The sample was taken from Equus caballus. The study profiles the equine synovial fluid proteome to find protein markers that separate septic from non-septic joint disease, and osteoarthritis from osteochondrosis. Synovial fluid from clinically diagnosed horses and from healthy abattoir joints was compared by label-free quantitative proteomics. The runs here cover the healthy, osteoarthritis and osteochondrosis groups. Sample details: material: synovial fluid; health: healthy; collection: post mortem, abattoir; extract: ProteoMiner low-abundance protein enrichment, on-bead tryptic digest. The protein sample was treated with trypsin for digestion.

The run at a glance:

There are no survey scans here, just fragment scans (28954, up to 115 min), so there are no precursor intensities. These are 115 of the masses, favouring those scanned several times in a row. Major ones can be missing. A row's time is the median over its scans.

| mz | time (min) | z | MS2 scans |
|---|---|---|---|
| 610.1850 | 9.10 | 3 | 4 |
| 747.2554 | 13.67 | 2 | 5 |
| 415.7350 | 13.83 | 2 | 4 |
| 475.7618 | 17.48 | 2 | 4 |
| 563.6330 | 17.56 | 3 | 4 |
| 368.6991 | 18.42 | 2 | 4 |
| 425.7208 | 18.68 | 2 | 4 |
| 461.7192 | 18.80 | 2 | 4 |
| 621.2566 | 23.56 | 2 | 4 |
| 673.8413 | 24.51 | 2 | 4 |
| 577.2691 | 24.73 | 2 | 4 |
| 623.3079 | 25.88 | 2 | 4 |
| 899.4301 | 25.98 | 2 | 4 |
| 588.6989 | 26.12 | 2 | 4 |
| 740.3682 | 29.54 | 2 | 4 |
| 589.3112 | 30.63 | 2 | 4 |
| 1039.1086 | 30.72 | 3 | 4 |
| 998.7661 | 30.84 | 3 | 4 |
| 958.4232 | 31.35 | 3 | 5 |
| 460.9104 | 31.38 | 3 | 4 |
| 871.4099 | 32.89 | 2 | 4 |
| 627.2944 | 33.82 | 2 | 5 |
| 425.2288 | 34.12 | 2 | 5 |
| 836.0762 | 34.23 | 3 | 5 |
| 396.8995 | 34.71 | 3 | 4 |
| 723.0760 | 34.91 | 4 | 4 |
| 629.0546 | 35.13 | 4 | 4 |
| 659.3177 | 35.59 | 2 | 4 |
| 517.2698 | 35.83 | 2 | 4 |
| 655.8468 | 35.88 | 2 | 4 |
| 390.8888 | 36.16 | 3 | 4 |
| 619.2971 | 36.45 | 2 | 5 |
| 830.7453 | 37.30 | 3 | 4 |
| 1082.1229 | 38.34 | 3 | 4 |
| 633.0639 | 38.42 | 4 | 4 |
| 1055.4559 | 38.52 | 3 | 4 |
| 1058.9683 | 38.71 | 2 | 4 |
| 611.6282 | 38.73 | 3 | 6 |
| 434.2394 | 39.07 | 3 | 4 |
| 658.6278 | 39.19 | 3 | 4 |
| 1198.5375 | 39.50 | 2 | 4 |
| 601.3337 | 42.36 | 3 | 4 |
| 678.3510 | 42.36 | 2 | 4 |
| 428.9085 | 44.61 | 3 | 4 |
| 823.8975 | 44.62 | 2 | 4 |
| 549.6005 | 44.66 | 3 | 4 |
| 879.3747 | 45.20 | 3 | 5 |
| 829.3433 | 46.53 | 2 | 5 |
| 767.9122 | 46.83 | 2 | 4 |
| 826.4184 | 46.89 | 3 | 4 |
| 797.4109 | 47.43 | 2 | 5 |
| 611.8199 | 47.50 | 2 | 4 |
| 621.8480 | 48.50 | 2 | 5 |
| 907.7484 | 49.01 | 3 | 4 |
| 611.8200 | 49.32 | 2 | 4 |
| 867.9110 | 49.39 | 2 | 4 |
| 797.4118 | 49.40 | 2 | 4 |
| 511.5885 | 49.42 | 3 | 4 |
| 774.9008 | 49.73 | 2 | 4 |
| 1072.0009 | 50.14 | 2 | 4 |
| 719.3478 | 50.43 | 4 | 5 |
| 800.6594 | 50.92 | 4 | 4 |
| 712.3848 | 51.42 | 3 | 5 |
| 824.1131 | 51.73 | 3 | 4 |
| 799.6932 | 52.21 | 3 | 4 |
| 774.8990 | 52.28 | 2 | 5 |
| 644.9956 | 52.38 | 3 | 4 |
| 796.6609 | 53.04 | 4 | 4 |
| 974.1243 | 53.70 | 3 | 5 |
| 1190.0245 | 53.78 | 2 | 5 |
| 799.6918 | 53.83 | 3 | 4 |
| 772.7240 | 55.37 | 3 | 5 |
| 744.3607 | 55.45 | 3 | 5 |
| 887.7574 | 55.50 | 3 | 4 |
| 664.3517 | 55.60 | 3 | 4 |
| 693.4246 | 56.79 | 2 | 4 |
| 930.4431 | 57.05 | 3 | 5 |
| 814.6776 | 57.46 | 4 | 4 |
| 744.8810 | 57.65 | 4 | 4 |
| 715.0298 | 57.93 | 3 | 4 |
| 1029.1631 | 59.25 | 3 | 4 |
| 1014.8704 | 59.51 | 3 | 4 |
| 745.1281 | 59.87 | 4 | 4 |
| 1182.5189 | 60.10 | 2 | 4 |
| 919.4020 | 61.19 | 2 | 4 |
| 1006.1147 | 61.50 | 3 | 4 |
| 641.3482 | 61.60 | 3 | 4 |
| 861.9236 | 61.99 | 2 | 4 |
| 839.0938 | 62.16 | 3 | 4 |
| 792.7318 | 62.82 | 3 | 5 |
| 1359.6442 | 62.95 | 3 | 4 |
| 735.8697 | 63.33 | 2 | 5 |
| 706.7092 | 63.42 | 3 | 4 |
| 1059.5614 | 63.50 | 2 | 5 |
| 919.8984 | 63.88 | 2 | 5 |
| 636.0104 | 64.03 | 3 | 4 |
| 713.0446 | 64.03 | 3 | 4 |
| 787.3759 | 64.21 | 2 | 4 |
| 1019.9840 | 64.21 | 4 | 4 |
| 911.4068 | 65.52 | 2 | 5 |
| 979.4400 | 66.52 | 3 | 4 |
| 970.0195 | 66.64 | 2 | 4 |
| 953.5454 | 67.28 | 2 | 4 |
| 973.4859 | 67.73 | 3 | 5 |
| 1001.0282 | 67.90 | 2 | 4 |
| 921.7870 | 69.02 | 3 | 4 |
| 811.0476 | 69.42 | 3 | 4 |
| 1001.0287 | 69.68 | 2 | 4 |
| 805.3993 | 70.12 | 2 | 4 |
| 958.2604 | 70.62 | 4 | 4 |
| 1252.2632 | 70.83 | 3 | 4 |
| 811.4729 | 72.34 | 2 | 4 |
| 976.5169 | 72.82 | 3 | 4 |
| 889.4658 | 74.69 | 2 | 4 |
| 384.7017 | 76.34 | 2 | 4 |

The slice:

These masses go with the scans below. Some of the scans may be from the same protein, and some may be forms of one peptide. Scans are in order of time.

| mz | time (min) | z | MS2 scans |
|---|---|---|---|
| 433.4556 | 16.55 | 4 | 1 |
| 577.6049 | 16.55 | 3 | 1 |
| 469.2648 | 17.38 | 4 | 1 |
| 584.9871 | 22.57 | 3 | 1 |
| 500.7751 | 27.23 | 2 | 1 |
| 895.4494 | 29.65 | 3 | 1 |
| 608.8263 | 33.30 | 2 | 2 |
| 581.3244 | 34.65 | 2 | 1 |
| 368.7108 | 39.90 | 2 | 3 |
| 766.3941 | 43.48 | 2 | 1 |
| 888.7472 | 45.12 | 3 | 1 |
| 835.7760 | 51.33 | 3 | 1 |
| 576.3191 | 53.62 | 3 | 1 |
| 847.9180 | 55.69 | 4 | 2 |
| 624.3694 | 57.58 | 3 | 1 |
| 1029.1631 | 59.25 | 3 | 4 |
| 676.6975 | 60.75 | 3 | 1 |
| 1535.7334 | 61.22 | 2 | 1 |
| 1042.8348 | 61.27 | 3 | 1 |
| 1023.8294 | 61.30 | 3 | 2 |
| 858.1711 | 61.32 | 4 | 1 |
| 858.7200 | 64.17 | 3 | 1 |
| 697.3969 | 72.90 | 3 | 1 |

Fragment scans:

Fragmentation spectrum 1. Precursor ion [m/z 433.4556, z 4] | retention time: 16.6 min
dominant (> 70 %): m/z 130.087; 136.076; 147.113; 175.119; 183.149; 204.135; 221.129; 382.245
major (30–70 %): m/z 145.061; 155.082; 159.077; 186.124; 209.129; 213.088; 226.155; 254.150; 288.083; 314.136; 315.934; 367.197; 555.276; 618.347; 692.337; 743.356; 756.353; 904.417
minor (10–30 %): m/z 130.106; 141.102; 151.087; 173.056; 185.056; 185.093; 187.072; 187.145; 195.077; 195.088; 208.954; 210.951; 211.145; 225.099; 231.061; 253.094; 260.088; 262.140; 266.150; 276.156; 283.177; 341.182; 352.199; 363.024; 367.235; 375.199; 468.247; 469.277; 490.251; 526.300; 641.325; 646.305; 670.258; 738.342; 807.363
Hits:
- KPGVSGDDAPDHSTYGK, probability 99%
From: protein kinase C (PRKCD, F7CQM8)
Assigned peaks: 130.09 y1-NH3, 136.08 imm. Y, 145.06 internal SG, 147.11 y1, 155.08 internal PG, 159.08 internal DA-CO, 173.06 internal GD, 185.09 internal PD-CO, 186.12 y2-H2O, 187.07 internal DA, 204.14 y2, 209.13 b2-NH3, 213.09 internal PD, 225.10 internal HS, 226.16 b2, 231.06 internal DD, 253.09 internal DH, 254.15 internal PGV, 260.09 internal SGD, 266.15 b3-NH3, 283.18 b3, 288.08 internal GDD, 341.18 internal PGVS, 367.20 y3, 382.25 b4, 468.25 y4, 469.28 b5, 526.30 b6, 555.28 y5, 641.33 b7, 692.34 y6, 738.34 b8-H2O, 756.35 b8, 807.36 y7, 904.42 y8

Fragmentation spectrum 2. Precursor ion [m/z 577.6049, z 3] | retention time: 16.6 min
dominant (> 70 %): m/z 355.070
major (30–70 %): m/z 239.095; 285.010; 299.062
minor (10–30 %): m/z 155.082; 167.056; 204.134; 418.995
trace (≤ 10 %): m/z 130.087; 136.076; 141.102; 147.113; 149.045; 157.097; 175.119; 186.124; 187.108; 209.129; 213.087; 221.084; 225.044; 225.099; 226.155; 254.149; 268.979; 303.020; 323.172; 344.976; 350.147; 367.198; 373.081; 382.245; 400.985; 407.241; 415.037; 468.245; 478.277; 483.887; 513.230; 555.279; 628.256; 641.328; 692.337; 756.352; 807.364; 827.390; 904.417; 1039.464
Same neutral mass as scan 1, at another charge and at about the same time. Recurring here: scan 1's y1, y2, y3, y4, y5, y6, y7 and y8.
Hits:
- KPGVSGDDAPDHSTYGK, probability 99%
From: protein kinase C (PRKCD, F7CQM8)
Assigned peaks: 130.09 y1-NH3, 136.08 imm. Y, 147.11 y1, 186.12 y2-H2O, 187.11 y2-NH3, 204.13 y2, 209.13 b2-NH3, 226.16 b2, 254.15 internal PGV, 350.15 internal PDH, 367.20 y3, 382.25 b4, 468.25 y4, 513.23 internal PGVSGD, 555.28 y5, 641.33 b7, 692.34 y6, 756.35 b8, 807.36 y7, 827.39 b9, 904.42 y8, 1039.46 b11

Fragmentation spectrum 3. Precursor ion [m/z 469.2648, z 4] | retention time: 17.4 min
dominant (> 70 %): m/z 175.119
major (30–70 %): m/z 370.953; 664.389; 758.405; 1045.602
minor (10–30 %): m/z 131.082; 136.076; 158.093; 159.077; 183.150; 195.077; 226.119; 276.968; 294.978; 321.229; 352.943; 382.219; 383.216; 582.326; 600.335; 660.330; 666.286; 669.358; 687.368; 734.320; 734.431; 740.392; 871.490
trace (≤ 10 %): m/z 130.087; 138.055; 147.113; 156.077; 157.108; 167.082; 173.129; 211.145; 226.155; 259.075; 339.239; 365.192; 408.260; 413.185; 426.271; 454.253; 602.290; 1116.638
Hits:
- KPLSSSSAAPQRPIAAHR, probability 99%
From: Microtubule-associated protein RP/EB family member 1 (MAPRE1, A0A3Q2KTH0)
Assigned peaks: 131.08 internal SA-CO, 157.11 y1-H2O, 158.09 y1-NH3, 159.08 internal SA, 175.12 y1, 183.15 internal PL-CO, 211.15 internal PL, 226.12 internal PQ, 226.16 b2, 321.23 b3-H2O, 339.24 b3, 382.22 internal PQR, 383.22 y3, 408.26 b4-H2O, 426.27 b4, 454.25 y4, 582.33 b6-H2O, 600.34 b6, 664.39 y6, 669.36 b7-H2O, 687.37 b7, 740.39 b8-H2O, 758.41 b8, 1045.60 y9, 1116.64 y10

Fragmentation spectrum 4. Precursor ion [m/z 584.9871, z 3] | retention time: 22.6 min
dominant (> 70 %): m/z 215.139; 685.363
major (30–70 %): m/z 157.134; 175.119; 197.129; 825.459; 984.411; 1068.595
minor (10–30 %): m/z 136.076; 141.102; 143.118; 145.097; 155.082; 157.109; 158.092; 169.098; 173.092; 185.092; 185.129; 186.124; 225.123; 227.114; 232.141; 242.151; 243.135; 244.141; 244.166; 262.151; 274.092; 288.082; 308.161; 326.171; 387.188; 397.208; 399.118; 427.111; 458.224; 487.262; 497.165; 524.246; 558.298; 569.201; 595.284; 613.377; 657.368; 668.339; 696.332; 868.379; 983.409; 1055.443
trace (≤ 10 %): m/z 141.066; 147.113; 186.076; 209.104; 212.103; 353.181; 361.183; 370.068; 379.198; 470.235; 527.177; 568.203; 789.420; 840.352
Hits:
- RNVLSDSRPAVAPGSAR, probability 90%
From: Coronin (CORO1B, F7CVF5)
Assigned peaks: 157.11 y1-H2O, 158.09 y1-NH3, 175.12 y1, 242.15 internal AVA, 470.24 y5-NH3, 487.26 y5, 558.30 y6, 657.37 y7, 668.34 b6-NH3, 685.36 b6, 825.46 y9, 1068.60 y11

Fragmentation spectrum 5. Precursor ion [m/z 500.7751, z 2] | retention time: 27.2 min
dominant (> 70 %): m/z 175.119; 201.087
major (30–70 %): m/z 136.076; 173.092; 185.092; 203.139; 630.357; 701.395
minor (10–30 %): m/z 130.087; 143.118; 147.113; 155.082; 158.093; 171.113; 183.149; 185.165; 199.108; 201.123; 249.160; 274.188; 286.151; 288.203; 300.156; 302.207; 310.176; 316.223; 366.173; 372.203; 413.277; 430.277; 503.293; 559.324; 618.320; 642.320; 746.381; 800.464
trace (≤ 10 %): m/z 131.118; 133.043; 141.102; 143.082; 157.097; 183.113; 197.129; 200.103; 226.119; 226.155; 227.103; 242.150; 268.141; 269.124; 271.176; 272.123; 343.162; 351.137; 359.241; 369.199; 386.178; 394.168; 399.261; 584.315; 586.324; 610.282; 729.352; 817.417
Hits:
- AEVAAEAALR, probability 99%
From: Ubiquitin-like modifier-activating enzyme 7 (UBA7, F7CFS8)
Assigned peaks: 143.08 internal AA, 143.12 internal VA-CO, 158.09 y1-NH3, 171.11 internal VA, 173.09 a2, 175.12 y1, 201.09 b2, 242.15 internal VAA, 271.18 y2-NH3, 272.12 internal AAE, 288.20 y2, 300.16 b3, 343.16 internal AAEA, 359.24 y3, 430.28 y4, 559.32 y5, 630.36 y6, 701.40 y7, 800.46 y8

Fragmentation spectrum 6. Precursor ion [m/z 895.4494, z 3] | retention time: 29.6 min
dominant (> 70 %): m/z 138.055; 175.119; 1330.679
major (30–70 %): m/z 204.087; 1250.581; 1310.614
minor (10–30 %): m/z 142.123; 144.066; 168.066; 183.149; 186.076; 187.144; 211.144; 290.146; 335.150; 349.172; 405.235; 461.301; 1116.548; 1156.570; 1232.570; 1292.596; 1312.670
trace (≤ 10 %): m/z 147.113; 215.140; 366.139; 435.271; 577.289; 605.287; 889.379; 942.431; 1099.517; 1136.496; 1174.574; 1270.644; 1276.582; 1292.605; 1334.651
Hits: unassigned

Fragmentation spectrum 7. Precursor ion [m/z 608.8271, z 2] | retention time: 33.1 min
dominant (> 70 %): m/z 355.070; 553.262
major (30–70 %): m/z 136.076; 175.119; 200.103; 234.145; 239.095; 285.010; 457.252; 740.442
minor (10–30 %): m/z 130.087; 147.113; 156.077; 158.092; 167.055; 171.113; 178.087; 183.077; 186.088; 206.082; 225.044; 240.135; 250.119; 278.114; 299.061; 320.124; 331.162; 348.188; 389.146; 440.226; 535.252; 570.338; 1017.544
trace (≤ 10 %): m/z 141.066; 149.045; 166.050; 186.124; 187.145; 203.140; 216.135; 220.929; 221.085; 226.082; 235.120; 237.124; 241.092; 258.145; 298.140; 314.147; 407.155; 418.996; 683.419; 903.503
Hits:
- AQNYGILPANR, probability 99%
From: Ubiquitin-like modifier-activating enzyme 7 (UBA7, F7CFS8)
Assigned peaks: 136.08 imm. Y, 158.09 y1-NH3, 175.12 y1, 183.08 b2-NH3, 200.10 b2, 314.15 b3, 440.23 y4-NH3, 457.25 y4, 570.34 y5, 683.42 y6, 740.44 y7, 903.50 y8, 1017.54 y9

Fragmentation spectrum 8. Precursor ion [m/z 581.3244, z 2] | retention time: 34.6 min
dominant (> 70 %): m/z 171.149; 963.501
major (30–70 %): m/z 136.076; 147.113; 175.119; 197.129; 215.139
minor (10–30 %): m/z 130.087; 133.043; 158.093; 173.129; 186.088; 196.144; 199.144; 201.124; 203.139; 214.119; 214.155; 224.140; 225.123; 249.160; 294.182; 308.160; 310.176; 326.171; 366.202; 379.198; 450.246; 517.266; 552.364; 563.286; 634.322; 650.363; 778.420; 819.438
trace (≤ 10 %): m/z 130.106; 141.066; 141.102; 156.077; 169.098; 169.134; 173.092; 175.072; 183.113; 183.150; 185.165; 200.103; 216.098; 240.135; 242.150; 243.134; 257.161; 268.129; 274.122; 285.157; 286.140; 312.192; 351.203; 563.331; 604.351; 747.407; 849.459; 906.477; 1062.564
Hits:
- VVGGAQSLGAFR, probability 99%
From: Ubiquitin-like modifier-activating enzyme 7 (UBA7, F7CFS8)
Assigned peaks: 158.09 y1-NH3, 171.15 a2, 175.12 y1, 186.09 internal GGA, 199.14 b2, 214.12 internal VGG, 242.15 internal LGA, 285.16 internal VGGA, 450.25 y4, 563.33 y5, 650.36 y6, 778.42 y7, 849.46 y8, 906.48 y9, 963.50 y10, 1062.56 y11
Probably co-isolated: EITALAPSTMK/2 at m/z 581.31, with 147.11 y1, 243.13 b2, 379.20 y3, 563.29 y5, 634.32 y6, 747.41 y7

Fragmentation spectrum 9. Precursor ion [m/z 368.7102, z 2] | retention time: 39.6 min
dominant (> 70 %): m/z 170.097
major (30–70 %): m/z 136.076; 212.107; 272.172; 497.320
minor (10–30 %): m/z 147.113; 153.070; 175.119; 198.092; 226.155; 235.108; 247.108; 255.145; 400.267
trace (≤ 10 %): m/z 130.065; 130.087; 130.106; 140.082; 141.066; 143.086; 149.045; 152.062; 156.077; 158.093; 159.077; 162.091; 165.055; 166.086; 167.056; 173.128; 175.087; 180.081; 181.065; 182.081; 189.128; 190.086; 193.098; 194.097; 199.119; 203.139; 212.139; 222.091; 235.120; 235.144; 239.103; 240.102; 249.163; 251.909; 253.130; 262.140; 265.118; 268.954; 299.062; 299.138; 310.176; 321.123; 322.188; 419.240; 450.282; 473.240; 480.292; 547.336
Hits:
- [Gln->pyro-Glu]-QGAPKPR, probability 98%
From: Pre-mRNA-splicing factor SYF1 (XAB2, A0A3Q2LME0)
Assigned peaks: 141.07 a2, 158.09 y1-NH3, 175.12 y1, 249.16 y4 2+, 255.15 y2-NH3, 272.17 y2, 400.27 y3, 480.29 y4-NH3, 497.32 y4

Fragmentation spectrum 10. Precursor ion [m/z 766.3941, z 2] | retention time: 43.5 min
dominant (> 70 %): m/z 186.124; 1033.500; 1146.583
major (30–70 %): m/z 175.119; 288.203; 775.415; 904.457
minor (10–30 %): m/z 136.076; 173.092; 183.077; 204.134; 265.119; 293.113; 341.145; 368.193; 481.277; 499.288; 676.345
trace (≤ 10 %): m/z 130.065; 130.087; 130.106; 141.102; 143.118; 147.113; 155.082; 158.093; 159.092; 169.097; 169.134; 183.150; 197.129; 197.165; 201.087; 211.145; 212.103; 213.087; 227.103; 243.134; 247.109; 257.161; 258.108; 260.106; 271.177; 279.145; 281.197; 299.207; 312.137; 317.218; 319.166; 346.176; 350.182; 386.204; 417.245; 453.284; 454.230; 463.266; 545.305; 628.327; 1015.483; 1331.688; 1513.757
Hits:
- EAGKLEEVMQELR, probability 99%
From: Coronin (CORO1B, F7CVF5)
Assigned peaks: 158.09 y1-NH3, 173.09 a2, 175.12 y1, 183.08 b2-H2O, 186.12 internal GK, 201.09 b2, 243.13 internal LE, 257.16 internal AGK, 258.11 b3, 260.11 internal MQ, 271.18 y2-NH3, 288.20 y2, 299.21 internal GKL, 368.19 b4-H2O, 386.20 b4, 417.25 y3, 481.28 b5-H2O, 499.29 b5, 545.31 y4, 628.33 b6, 676.35 y5, 775.42 y6, 904.46 y7, 1015.48 y8-H2O, 1033.50 y8, 1146.58 y9, 1331.69 y11

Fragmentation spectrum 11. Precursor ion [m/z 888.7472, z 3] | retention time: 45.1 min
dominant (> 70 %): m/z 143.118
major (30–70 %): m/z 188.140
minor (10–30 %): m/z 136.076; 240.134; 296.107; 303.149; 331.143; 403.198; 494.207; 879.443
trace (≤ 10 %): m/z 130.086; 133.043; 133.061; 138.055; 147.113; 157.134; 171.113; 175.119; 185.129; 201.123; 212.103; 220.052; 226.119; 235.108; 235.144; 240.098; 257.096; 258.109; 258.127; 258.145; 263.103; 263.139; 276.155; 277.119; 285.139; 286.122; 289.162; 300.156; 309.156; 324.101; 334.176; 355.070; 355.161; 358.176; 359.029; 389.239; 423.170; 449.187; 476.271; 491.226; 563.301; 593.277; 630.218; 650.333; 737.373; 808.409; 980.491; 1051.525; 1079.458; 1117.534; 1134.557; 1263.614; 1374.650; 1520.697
Hits:
- KLC[Carbamidomethyl]YVALDFENEMATAASSSSLEK, probability 90%
From: a variant or close relative of Actin, cytoplasmic 1 (ACTB, P60708)
Assigned peaks: 130.09 y1-NH3, 133.04 imm. C(cam), 136.08 imm. Y, 147.11 y1, 258.15 y2-H2O, 276.16 y2, 389.24 y3, 476.27 y4, 563.30 y5, 650.33 y6, 737.37 y7, 808.41 y8, 879.44 y9, 980.49 y10, 1051.53 y11

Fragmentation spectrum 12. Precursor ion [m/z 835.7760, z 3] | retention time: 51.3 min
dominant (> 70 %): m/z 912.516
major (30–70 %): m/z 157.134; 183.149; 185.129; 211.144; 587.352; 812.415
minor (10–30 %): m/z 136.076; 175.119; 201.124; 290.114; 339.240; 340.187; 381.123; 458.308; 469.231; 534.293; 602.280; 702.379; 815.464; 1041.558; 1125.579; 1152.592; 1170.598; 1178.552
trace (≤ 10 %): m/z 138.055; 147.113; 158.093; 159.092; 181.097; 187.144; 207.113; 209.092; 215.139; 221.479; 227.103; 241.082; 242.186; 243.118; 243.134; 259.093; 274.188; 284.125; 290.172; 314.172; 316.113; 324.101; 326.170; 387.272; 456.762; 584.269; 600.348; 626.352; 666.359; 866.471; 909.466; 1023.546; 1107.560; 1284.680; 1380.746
Hits:
- ALEPLKGTEGEPLEEPLDEALVR, probability 99%
From: Ubiquitin-like modifier-activating enzyme 7 (UBA7, F7CFS8)
Assigned peaks: 157.13 a2, 158.09 y1-NH3, 175.12 y1, 183.15 internal PL-CO, 185.13 b2, 209.09 internal EP-H2O, 211.14 internal PL, 215.14 internal LE-CO, 227.10 internal EP, 241.08 internal EE-H2O, 242.19 internal LK, 243.13 internal LE, 259.09 internal EE, 274.19 y2, 284.13 internal GEP, 314.17 b3, 316.11 internal EGE, 326.17 internal PLD, 339.24 internal PLK, 340.19 internal LEP, 387.27 y3, 456.76 y8 2+, 458.31 y4, 469.23 internal EPLE, 587.35 y5, 626.35 internal PLKGTE, 702.38 y6, 815.46 y7, 912.52 y8, 1023.55 y9-H2O, 1041.56 y9, 1107.56 b11-H2O, 1125.58 b11, 1152.59 y10-H2O, 1170.60 y10, 1380.75 y12

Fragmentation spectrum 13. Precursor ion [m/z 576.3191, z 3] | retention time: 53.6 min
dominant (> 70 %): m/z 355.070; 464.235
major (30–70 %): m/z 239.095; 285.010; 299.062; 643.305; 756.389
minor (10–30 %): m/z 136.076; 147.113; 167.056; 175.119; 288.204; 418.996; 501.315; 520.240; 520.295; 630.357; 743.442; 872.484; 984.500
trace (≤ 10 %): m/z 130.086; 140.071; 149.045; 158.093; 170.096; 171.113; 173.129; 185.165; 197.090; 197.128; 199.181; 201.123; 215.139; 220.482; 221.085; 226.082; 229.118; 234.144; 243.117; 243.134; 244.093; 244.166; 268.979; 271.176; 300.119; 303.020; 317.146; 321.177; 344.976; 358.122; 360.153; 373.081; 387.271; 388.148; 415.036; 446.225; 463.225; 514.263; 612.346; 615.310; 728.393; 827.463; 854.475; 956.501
Hits:
- LRDEELVELENVLR, probability 99%
From: Tumor necrosis factor receptor type 1-associated DEATH domain protein (TRADD, A0A9L0T289)
Assigned peaks: 158.09 y1-NH3, 175.12 y1, 271.18 y2-NH3, 288.20 y2, 387.27 y3, 501.32 y4, 514.26 b4, 612.35 y5-H2O, 615.31 a5, 630.36 y5, 643.31 b5, 728.39 a6, 743.44 y6, 756.39 b6, 854.48 y7-H2O, 872.48 y7, 956.50 a8, 984.50 b8

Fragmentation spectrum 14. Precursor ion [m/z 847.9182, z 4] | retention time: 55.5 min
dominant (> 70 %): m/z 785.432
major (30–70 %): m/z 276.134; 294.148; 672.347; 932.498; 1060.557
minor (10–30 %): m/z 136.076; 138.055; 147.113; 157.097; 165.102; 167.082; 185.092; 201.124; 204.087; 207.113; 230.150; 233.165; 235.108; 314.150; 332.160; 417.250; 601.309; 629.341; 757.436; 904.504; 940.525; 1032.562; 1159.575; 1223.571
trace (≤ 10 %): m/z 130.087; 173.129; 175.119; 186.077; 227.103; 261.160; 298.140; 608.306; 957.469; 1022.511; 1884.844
Hits:
- FRAPEALFQPSFLGMESSGIHETTFNSIM[Oxidation]K, probability 90%
From: a variant or close relative of Actin, cytoplasmic 1 (ACTB, P60708)
Assigned peaks: 130.09 y1-NH3, 147.11 y1, 157.10 internal PS-CO, 167.08 internal PS-H2O, 173.13 internal SI-CO, 185.09 internal PS, 201.12 internal SI, 207.11 internal SF-CO, 227.10 internal PE, 230.15 y2-CH4SO, 233.17 internal LF-CO, 235.11 internal SF, 261.16 internal LF, 276.13 internal FQ, 294.15 y2, 298.14 internal APE, 314.15 internal PSF-H2O, 332.16 internal PSF, 601.31 b5, 608.31 y5, 672.35 b6, 757.44 a7, 785.43 b7, 904.50 a8, 932.50 b8, 957.47 y8, 1022.51 y9-CH4SO, 1032.56 a9, 1060.56 b9, 1159.58 y10-CH4SO, 1223.57 y10, 1884.84 y17

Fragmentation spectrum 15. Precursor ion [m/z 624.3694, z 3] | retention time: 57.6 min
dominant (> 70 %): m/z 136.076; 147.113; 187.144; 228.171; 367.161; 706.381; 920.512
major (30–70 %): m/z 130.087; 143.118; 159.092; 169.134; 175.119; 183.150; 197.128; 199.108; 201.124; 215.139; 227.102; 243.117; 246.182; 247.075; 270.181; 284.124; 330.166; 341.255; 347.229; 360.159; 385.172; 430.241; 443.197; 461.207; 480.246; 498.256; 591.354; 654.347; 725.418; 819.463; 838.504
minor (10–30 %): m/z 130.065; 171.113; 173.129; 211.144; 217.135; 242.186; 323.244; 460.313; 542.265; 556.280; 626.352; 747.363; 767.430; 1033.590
Hits:
- VKIPEGTILTLDMLTVK, probability 99%
From: N-acetylneuraminate-9-phosphate synthase (NANS, F6YM24)
Assigned peaks: 130.09 y1-NH3, 147.11 y1, 211.14 b2-NH3, 228.17 b2, 246.18 y2, 284.12 internal PEG, 323.24 b3-H2O, 330.17 internal TLD, 341.26 b3, 347.23 y3, 360.16 internal LDM, 385.17 internal PEGT, 460.31 y4, 461.21 internal TLDM, 498.26 internal PEGTI, 591.35 y5, 706.38 y6, 725.42 b7, 819.46 y7, 838.50 b8, 920.51 y8, 1033.59 y9

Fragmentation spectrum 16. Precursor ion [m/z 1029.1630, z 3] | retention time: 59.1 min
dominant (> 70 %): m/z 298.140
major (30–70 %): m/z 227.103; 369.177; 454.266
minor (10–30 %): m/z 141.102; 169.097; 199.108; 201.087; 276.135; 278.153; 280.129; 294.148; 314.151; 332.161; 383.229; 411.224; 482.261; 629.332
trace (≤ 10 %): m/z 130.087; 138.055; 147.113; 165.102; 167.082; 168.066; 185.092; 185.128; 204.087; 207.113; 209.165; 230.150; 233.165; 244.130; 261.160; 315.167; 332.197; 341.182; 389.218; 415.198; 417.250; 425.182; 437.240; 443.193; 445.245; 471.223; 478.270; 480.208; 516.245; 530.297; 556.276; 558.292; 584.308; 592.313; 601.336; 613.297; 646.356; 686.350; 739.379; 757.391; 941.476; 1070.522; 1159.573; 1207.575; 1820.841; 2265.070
Compared with scan 14, the neutral mass is about 303.18 Da lighter. Shared peaks include scan 14's y1. Moved by the same mass: that scan's b5 to 298.14 (b3 here), b6 to 369.18 (b4 here), b7 to 482.26 (b5 here), b8 to 629.33 (b6 here), b9 to 757.39 (b7 here).
Hits:
- APEALFQPSFLGM[Oxidation]ESSGIHETTFNSIMK, probability 99%
From: a variant or close relative of Actin, cytoplasmic 1 (ACTB, P60708)
Assigned peaks: 130.09 y1-NH3, 141.10 a2, 147.11 y1, 167.08 internal PS-H2O, 169.10 b2, 185.09 internal PS, 185.13 internal AL, 199.11 internal PE-CO, 201.09 internal EA, 227.10 internal PE, 233.17 internal LF-CO, 261.16 internal LF, 276.14 internal FQ, 278.15 y2, 280.13 b3-H2O, 298.14 b3, 314.15 internal PSF-H2O, 315.17 internal NSI, 332.16 internal PSF, 332.20 internal ALF, 341.18 a4, 369.18 b4, 389.22 internal LFQ, 411.22 internal PEAL, 445.25 internal PSFL, 454.27 a5, 478.27 y4, 482.26 b5, 558.29 internal PEALF, 592.31 y5, 601.34 a6, 629.33 b6, 686.35 internal PEALFQ, 739.38 y6, 757.39 b7, 941.48 b9, 1070.52 y9, 1207.58 y10, 1820.84 y17-CH4SO

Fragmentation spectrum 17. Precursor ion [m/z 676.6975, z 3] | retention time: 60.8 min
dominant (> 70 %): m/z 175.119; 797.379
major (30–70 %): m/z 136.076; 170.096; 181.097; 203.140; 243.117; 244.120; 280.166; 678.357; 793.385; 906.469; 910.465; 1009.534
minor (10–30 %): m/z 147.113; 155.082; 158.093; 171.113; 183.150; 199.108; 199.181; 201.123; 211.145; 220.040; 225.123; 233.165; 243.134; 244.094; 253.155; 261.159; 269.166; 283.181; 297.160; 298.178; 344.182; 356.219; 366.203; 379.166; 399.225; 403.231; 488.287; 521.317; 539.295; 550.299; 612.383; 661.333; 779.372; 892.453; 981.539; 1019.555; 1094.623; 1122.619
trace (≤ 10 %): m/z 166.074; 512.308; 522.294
Hits:
- EEIRPGDIVIIDQFIDR, probability 98%
From: S-methyl-5'-thioadenosine phosphorylase (MTAP, F7C819)
Assigned peaks: 155.08 internal PG, 158.09 y1-NH3, 175.12 y1, 225.12 internal EI-H2O, 233.17 internal FI-CO, 243.13 internal EI, 244.09 internal DQ, 261.16 internal FI, 344.18 a3, 403.23 y3, 550.30 y4, 661.33 y5-NH3, 678.36 y5, 779.37 b7-H2O, 793.39 y6, 797.38 b7, 892.45 b8-H2O, 906.47 y7, 910.47 b8, 981.54 a9, 1009.53 b9, 1019.56 y8, 1094.62 a10, 1122.62 b10

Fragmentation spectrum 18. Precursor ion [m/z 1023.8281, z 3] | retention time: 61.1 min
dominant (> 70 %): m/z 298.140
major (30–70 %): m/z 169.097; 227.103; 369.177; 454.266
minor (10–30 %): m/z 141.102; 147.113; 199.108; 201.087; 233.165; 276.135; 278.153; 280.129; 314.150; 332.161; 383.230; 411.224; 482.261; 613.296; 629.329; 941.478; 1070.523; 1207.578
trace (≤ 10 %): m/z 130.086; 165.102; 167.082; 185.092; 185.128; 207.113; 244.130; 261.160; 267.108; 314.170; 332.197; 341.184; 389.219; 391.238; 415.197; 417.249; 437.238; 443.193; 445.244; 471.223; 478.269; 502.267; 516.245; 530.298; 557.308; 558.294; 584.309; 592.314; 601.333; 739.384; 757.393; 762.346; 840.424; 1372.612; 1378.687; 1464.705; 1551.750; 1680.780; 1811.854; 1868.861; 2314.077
Relative to scan 16, the neutral mass is about 16.00 Da lighter. Recurring here: scan 16's b9, y1, y2, y4, y5, y6, y9 and y10.
Hits:
- APEALFQPSFLGMESSGIHETTFNSIMK, probability 99%
From: a variant or close relative of Actin, cytoplasmic 1 (ACTB, P60708)
Assigned peaks: 130.09 y1-NH3, 141.10 a2, 147.11 y1, 167.08 internal PS-H2O, 169.10 b2, 185.09 internal PS, 185.13 internal AL, 199.11 internal PE-CO, 201.09 internal EA, 227.10 internal PE, 233.17 internal LF-CO, 261.16 internal LF, 267.11 internal HE, 276.14 internal FQ, 278.15 y2, 280.13 b3-H2O, 298.14 b3, 314.15 internal PSF-H2O, 314.17 internal EAL, 332.16 internal PSF, 332.20 internal ALF, 341.18 a4, 369.18 b4, 389.22 internal LFQ, 391.24 y3, 411.22 internal PEAL, 445.24 internal PSFL, 454.27 a5, 478.27 y4, 482.26 b5, 502.27 internal PSFLG, 558.29 internal PEALF, 592.31 y5, 601.33 a6, 629.33 b6, 739.38 y6, 757.39 b7, 840.42 y7, 941.48 b9, 1070.52 y9, 1207.58 y10, 1464.71 y13, 1551.75 y14, 1680.78 y15, 1811.85 y16, 1868.86 y17, 2314.08 b22-NH3

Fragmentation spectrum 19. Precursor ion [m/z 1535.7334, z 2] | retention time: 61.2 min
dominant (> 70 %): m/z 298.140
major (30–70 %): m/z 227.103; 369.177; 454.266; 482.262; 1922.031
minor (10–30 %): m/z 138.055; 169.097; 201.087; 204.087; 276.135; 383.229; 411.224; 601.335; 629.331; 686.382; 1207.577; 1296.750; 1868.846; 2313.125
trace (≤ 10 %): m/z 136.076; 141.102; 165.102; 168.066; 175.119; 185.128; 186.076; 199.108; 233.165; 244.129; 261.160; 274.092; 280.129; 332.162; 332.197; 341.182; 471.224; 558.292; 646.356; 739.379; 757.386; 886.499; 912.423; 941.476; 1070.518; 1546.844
Hits:
- APEALFQPSFLGMESSGIHETTFNSIMK selected as M+1, probability 85%
- APEALFQ[Deamidated]PSFLGMESSGIHETTFNSIMK, probability 5%
Deamidation and a 13C precursor both add about 1 Da.
From: a variant or close relative of Actin, cytoplasmic 1 (ACTB, P60708)
Assigned peaks (top candidate): 141.10 a2, 169.10 b2, 185.13 internal AL, 199.11 internal PE-CO, 201.09 internal EA, 227.10 internal PE, 233.17 internal LF-CO, 261.16 internal LF, 276.14 internal FQ, 280.13 b3-H2O, 298.14 b3, 332.16 internal PSF, 332.20 internal ALF, 341.18 a4, 369.18 b4, 411.22 internal PEAL, 454.27 a5, 482.26 b5, 558.29 internal PEALF, 601.34 a6, 629.33 b6, 739.38 y6, 757.39 b7, 941.48 b9, 1070.52 y9, 1207.58 y10, 1868.85 y17

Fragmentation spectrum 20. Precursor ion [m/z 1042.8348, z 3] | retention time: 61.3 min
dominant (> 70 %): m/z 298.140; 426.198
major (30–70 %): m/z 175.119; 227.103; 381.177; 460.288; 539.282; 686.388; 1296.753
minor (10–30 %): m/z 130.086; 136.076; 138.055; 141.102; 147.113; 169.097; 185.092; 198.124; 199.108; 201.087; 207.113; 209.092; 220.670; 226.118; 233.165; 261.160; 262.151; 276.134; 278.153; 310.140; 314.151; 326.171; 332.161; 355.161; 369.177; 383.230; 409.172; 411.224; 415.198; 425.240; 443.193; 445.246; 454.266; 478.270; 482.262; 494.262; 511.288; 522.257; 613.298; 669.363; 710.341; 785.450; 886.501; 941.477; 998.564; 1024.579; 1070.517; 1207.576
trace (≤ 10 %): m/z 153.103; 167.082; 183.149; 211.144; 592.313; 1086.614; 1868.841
Hits:
- [Carbamidomethyl]-APEALFQPSFLGMESSGIHETTFNSIMK, probability 35%
From: a variant or close relative of Actin, cytoplasmic 1 (ACTB, P60708), if the peptide is right
Assigned peaks: 130.09 y1-NH3, 147.11 y1, 198.12 a2, 226.12 b2, 278.15 y2, 298.14 internal PEA, 314.15 internal PSF-H2O, 332.16 internal PSF, 355.16 b3, 411.22 internal PEAL, 426.20 b4, 445.25 internal PSFL, 478.27 y4, 511.29 a5, 539.28 b5, 592.31 y5, 941.48 y8, 1070.52 y9, 1207.58 y10, 1868.84 y17

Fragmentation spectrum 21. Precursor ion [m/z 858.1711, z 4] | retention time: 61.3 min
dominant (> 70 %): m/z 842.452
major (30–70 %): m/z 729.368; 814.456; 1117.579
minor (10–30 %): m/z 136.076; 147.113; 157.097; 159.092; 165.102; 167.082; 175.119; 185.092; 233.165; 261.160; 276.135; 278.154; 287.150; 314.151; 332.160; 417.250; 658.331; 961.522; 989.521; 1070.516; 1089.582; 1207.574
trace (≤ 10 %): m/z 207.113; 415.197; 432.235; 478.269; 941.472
Hits:
- [Carbamidomethyl]-FRAPEALFQPSFLGMESSGIHETTFNSIMK, probability 40%
From: a variant or close relative of Actin, cytoplasmic 1 (ACTB, P60708), if the peptide is right
Assigned peaks: 147.11 y1, 157.10 internal PS-CO, 167.08 internal PS-H2O, 185.09 internal PS, 233.17 internal LF-CO, 261.16 internal LF, 276.14 internal FQ, 278.15 y2, 314.15 internal PSF-H2O, 332.16 internal PSF, 432.24 b3, 478.27 y4, 658.33 b5, 729.37 b6, 814.46 a7, 842.45 b7, 941.47 y8, 961.52 a8, 989.52 b8, 1070.52 y9, 1089.58 a9, 1117.58 b9, 1207.57 y10

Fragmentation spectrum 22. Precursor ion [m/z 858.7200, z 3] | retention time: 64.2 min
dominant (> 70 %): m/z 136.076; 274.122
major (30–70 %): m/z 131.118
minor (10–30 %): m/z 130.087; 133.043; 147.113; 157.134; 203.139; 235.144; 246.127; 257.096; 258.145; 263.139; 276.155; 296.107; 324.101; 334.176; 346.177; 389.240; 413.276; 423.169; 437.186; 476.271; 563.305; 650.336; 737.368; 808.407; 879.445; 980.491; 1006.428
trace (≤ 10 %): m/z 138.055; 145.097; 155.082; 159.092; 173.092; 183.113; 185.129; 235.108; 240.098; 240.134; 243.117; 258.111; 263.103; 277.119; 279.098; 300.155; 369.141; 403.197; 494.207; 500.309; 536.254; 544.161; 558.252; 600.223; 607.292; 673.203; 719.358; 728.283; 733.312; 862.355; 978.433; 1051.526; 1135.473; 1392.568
Hits:
- LC[Carbamidomethyl]YVALDFEQEMATAASSSSLEK and an aluminium ion in place of three protons (+23.958 Da), position not fixed by the fragments, probability 90%
From: Actin, cytoplasmic 1 (ACTB, P60708)
Assigned peaks: 130.09 y1-NH3, 133.04 imm. C(cam), 136.08 imm. Y, 145.10 internal AT-CO, 147.11 y1, 155.08 internal AT-H2O, 157.13 internal AL-CO, 173.09 internal AT, 185.13 internal AL, 235.14 internal YV-CO, 240.10 internal EQ-H2O, 246.13 a2, 258.11 internal EQ, 258.15 y2-H2O, 263.14 internal YV, 274.12 b2, 276.16 y2, 277.12 internal FE, 296.11 internal C[Carbamidomethyl]Y-CO, 324.10 internal C[Carbamidomethyl]Y, 334.18 internal YVA, 389.24 y3, 423.17 internal C[Carbamidomethyl]YV, 437.19 b3, 476.27 y4, 494.21 internal C[Carbamidomethyl]YVA, 536.25 b4, 544.16 internal D[Cation:Al]FEQ, 563.31 y5, 607.29 b5, 650.34 y6, 719.36 y7-H2O, 737.37 y7, 808.41 y8, 879.45 y9, 978.43 a8, 980.49 y10, 1006.43 b8, 1051.53 y11, 1135.47 b9, 1392.57 b11

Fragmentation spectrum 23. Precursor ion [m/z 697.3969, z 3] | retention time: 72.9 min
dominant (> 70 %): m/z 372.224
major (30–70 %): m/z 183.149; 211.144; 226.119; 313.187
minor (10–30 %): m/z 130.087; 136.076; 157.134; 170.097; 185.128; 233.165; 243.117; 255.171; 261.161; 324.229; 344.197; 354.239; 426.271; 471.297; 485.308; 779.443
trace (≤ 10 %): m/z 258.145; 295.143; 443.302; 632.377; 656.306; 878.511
Hits:
- IAQLPLTGSMSIVFFLPQK, probability 90%
From: Serpin family F member 1 (SERPINF1, A0A9L0TIY3)
Assigned peaks: 130.09 y1-NH3, 157.13 a2, 183.15 internal LP-CO, 185.13 b2, 211.14 internal LP, 226.12 internal PQ, 233.17 internal FL-CO, 258.15 y2-NH3, 261.16 internal FL, 295.14 internal FF, 313.19 b3, 324.23 internal LPL, 372.22 y3, 426.27 b4, 485.31 y4, 632.38 y5, 779.44 y6, 878.51 y7

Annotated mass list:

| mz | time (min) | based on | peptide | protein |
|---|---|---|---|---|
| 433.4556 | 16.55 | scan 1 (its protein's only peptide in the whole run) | KPGVSGDDAPDHSTYGK | PRKCD (rests on one peptide) |
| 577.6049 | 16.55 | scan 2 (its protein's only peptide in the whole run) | KPGVSGDDAPDHSTYGK | PRKCD (rests on one peptide) |
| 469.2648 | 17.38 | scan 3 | KPLSSSSAAPQRPIAAHR | MAPRE1 |
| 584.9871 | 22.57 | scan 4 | RNVLSDSRPAVAPGSAR | CORO1B |
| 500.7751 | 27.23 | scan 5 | AEVAAEAALR | UBA7 |
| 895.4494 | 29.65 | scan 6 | unknown | - |
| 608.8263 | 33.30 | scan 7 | AQNYGILPANR | UBA7 |
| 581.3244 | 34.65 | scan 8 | VVGGAQSLGAFR | UBA7 |
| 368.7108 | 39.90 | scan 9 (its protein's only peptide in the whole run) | [Gln->pyro-Glu]-QGAPKPR | XAB2 (rests on one peptide) |
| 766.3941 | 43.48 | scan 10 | EAGKLEEVMQELR | CORO1B |
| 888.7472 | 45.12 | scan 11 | KLC[Carbamidomethyl]YVALDFENEMATAASSSSLEK | a variant or close relative of ACTB |
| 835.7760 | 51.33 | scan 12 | ALEPLKGTEGEPLEEPLDEALVR | UBA7 |
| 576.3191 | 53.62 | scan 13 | LRDEELVELENVLR | TRADD |
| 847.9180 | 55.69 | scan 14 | FRAPEALFQPSFLGMESSGIHETTFNSIM[Oxidation]K | a variant or close relative of ACTB |
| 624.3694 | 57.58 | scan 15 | VKIPEGTILTLDMLTVK | NANS |
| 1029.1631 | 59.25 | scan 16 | APEALFQPSFLGM[Oxidation]ESSGIHETTFNSIMK | a variant or close relative of ACTB |
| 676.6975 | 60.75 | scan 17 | EEIRPGDIVIIDQFIDR | MTAP |
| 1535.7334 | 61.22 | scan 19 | APEALFQPSFLGMESSGIHETTFNSIMK selected as M+1 | a variant or close relative of ACTB |
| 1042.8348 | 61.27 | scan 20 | [Carbamidomethyl]-APEALFQPSFLGMESSGIHETTFNSIMK (only a guess) | a variant or close relative of ACTB, if the peptide is right |
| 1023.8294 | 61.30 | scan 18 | APEALFQPSFLGMESSGIHETTFNSIMK | a variant or close relative of ACTB |
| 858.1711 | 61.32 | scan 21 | [Carbamidomethyl]-FRAPEALFQPSFLGMESSGIHETTFNSIMK (only a guess) | a variant or close relative of ACTB, if the peptide is right |
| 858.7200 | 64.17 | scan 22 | LC[Carbamidomethyl]YVALDFEQEMATAASSSSLEK with an aluminium ion in place of three protons (+23.958 Da) (unlocalised) | ACTB |
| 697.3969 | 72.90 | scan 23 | IAQLPLTGSMSIVFFLPQK | SERPINF1 |

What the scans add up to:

- Scans 4 and 10: 2 peptides of Coronin (CORO1B, F7CVF5). These scans cover residues 388-404 and 428-440 of its 468 residues.
- Scans 5, 7, 8 and 12: 4 peptides of Ubiquitin-like modifier-activating enzyme 7 (UBA7, F7CFS8). These scans cover residues 325-347, 441-450, 776-786 and 818-829 of its 959 residues.
- Scans 11, 14, 16, 18, 19 and 22: 4 peptides of Actin, cytoplasmic 1 (ACTB, P60708) or of its close relatives. Scans 20 and 21 may belong here too.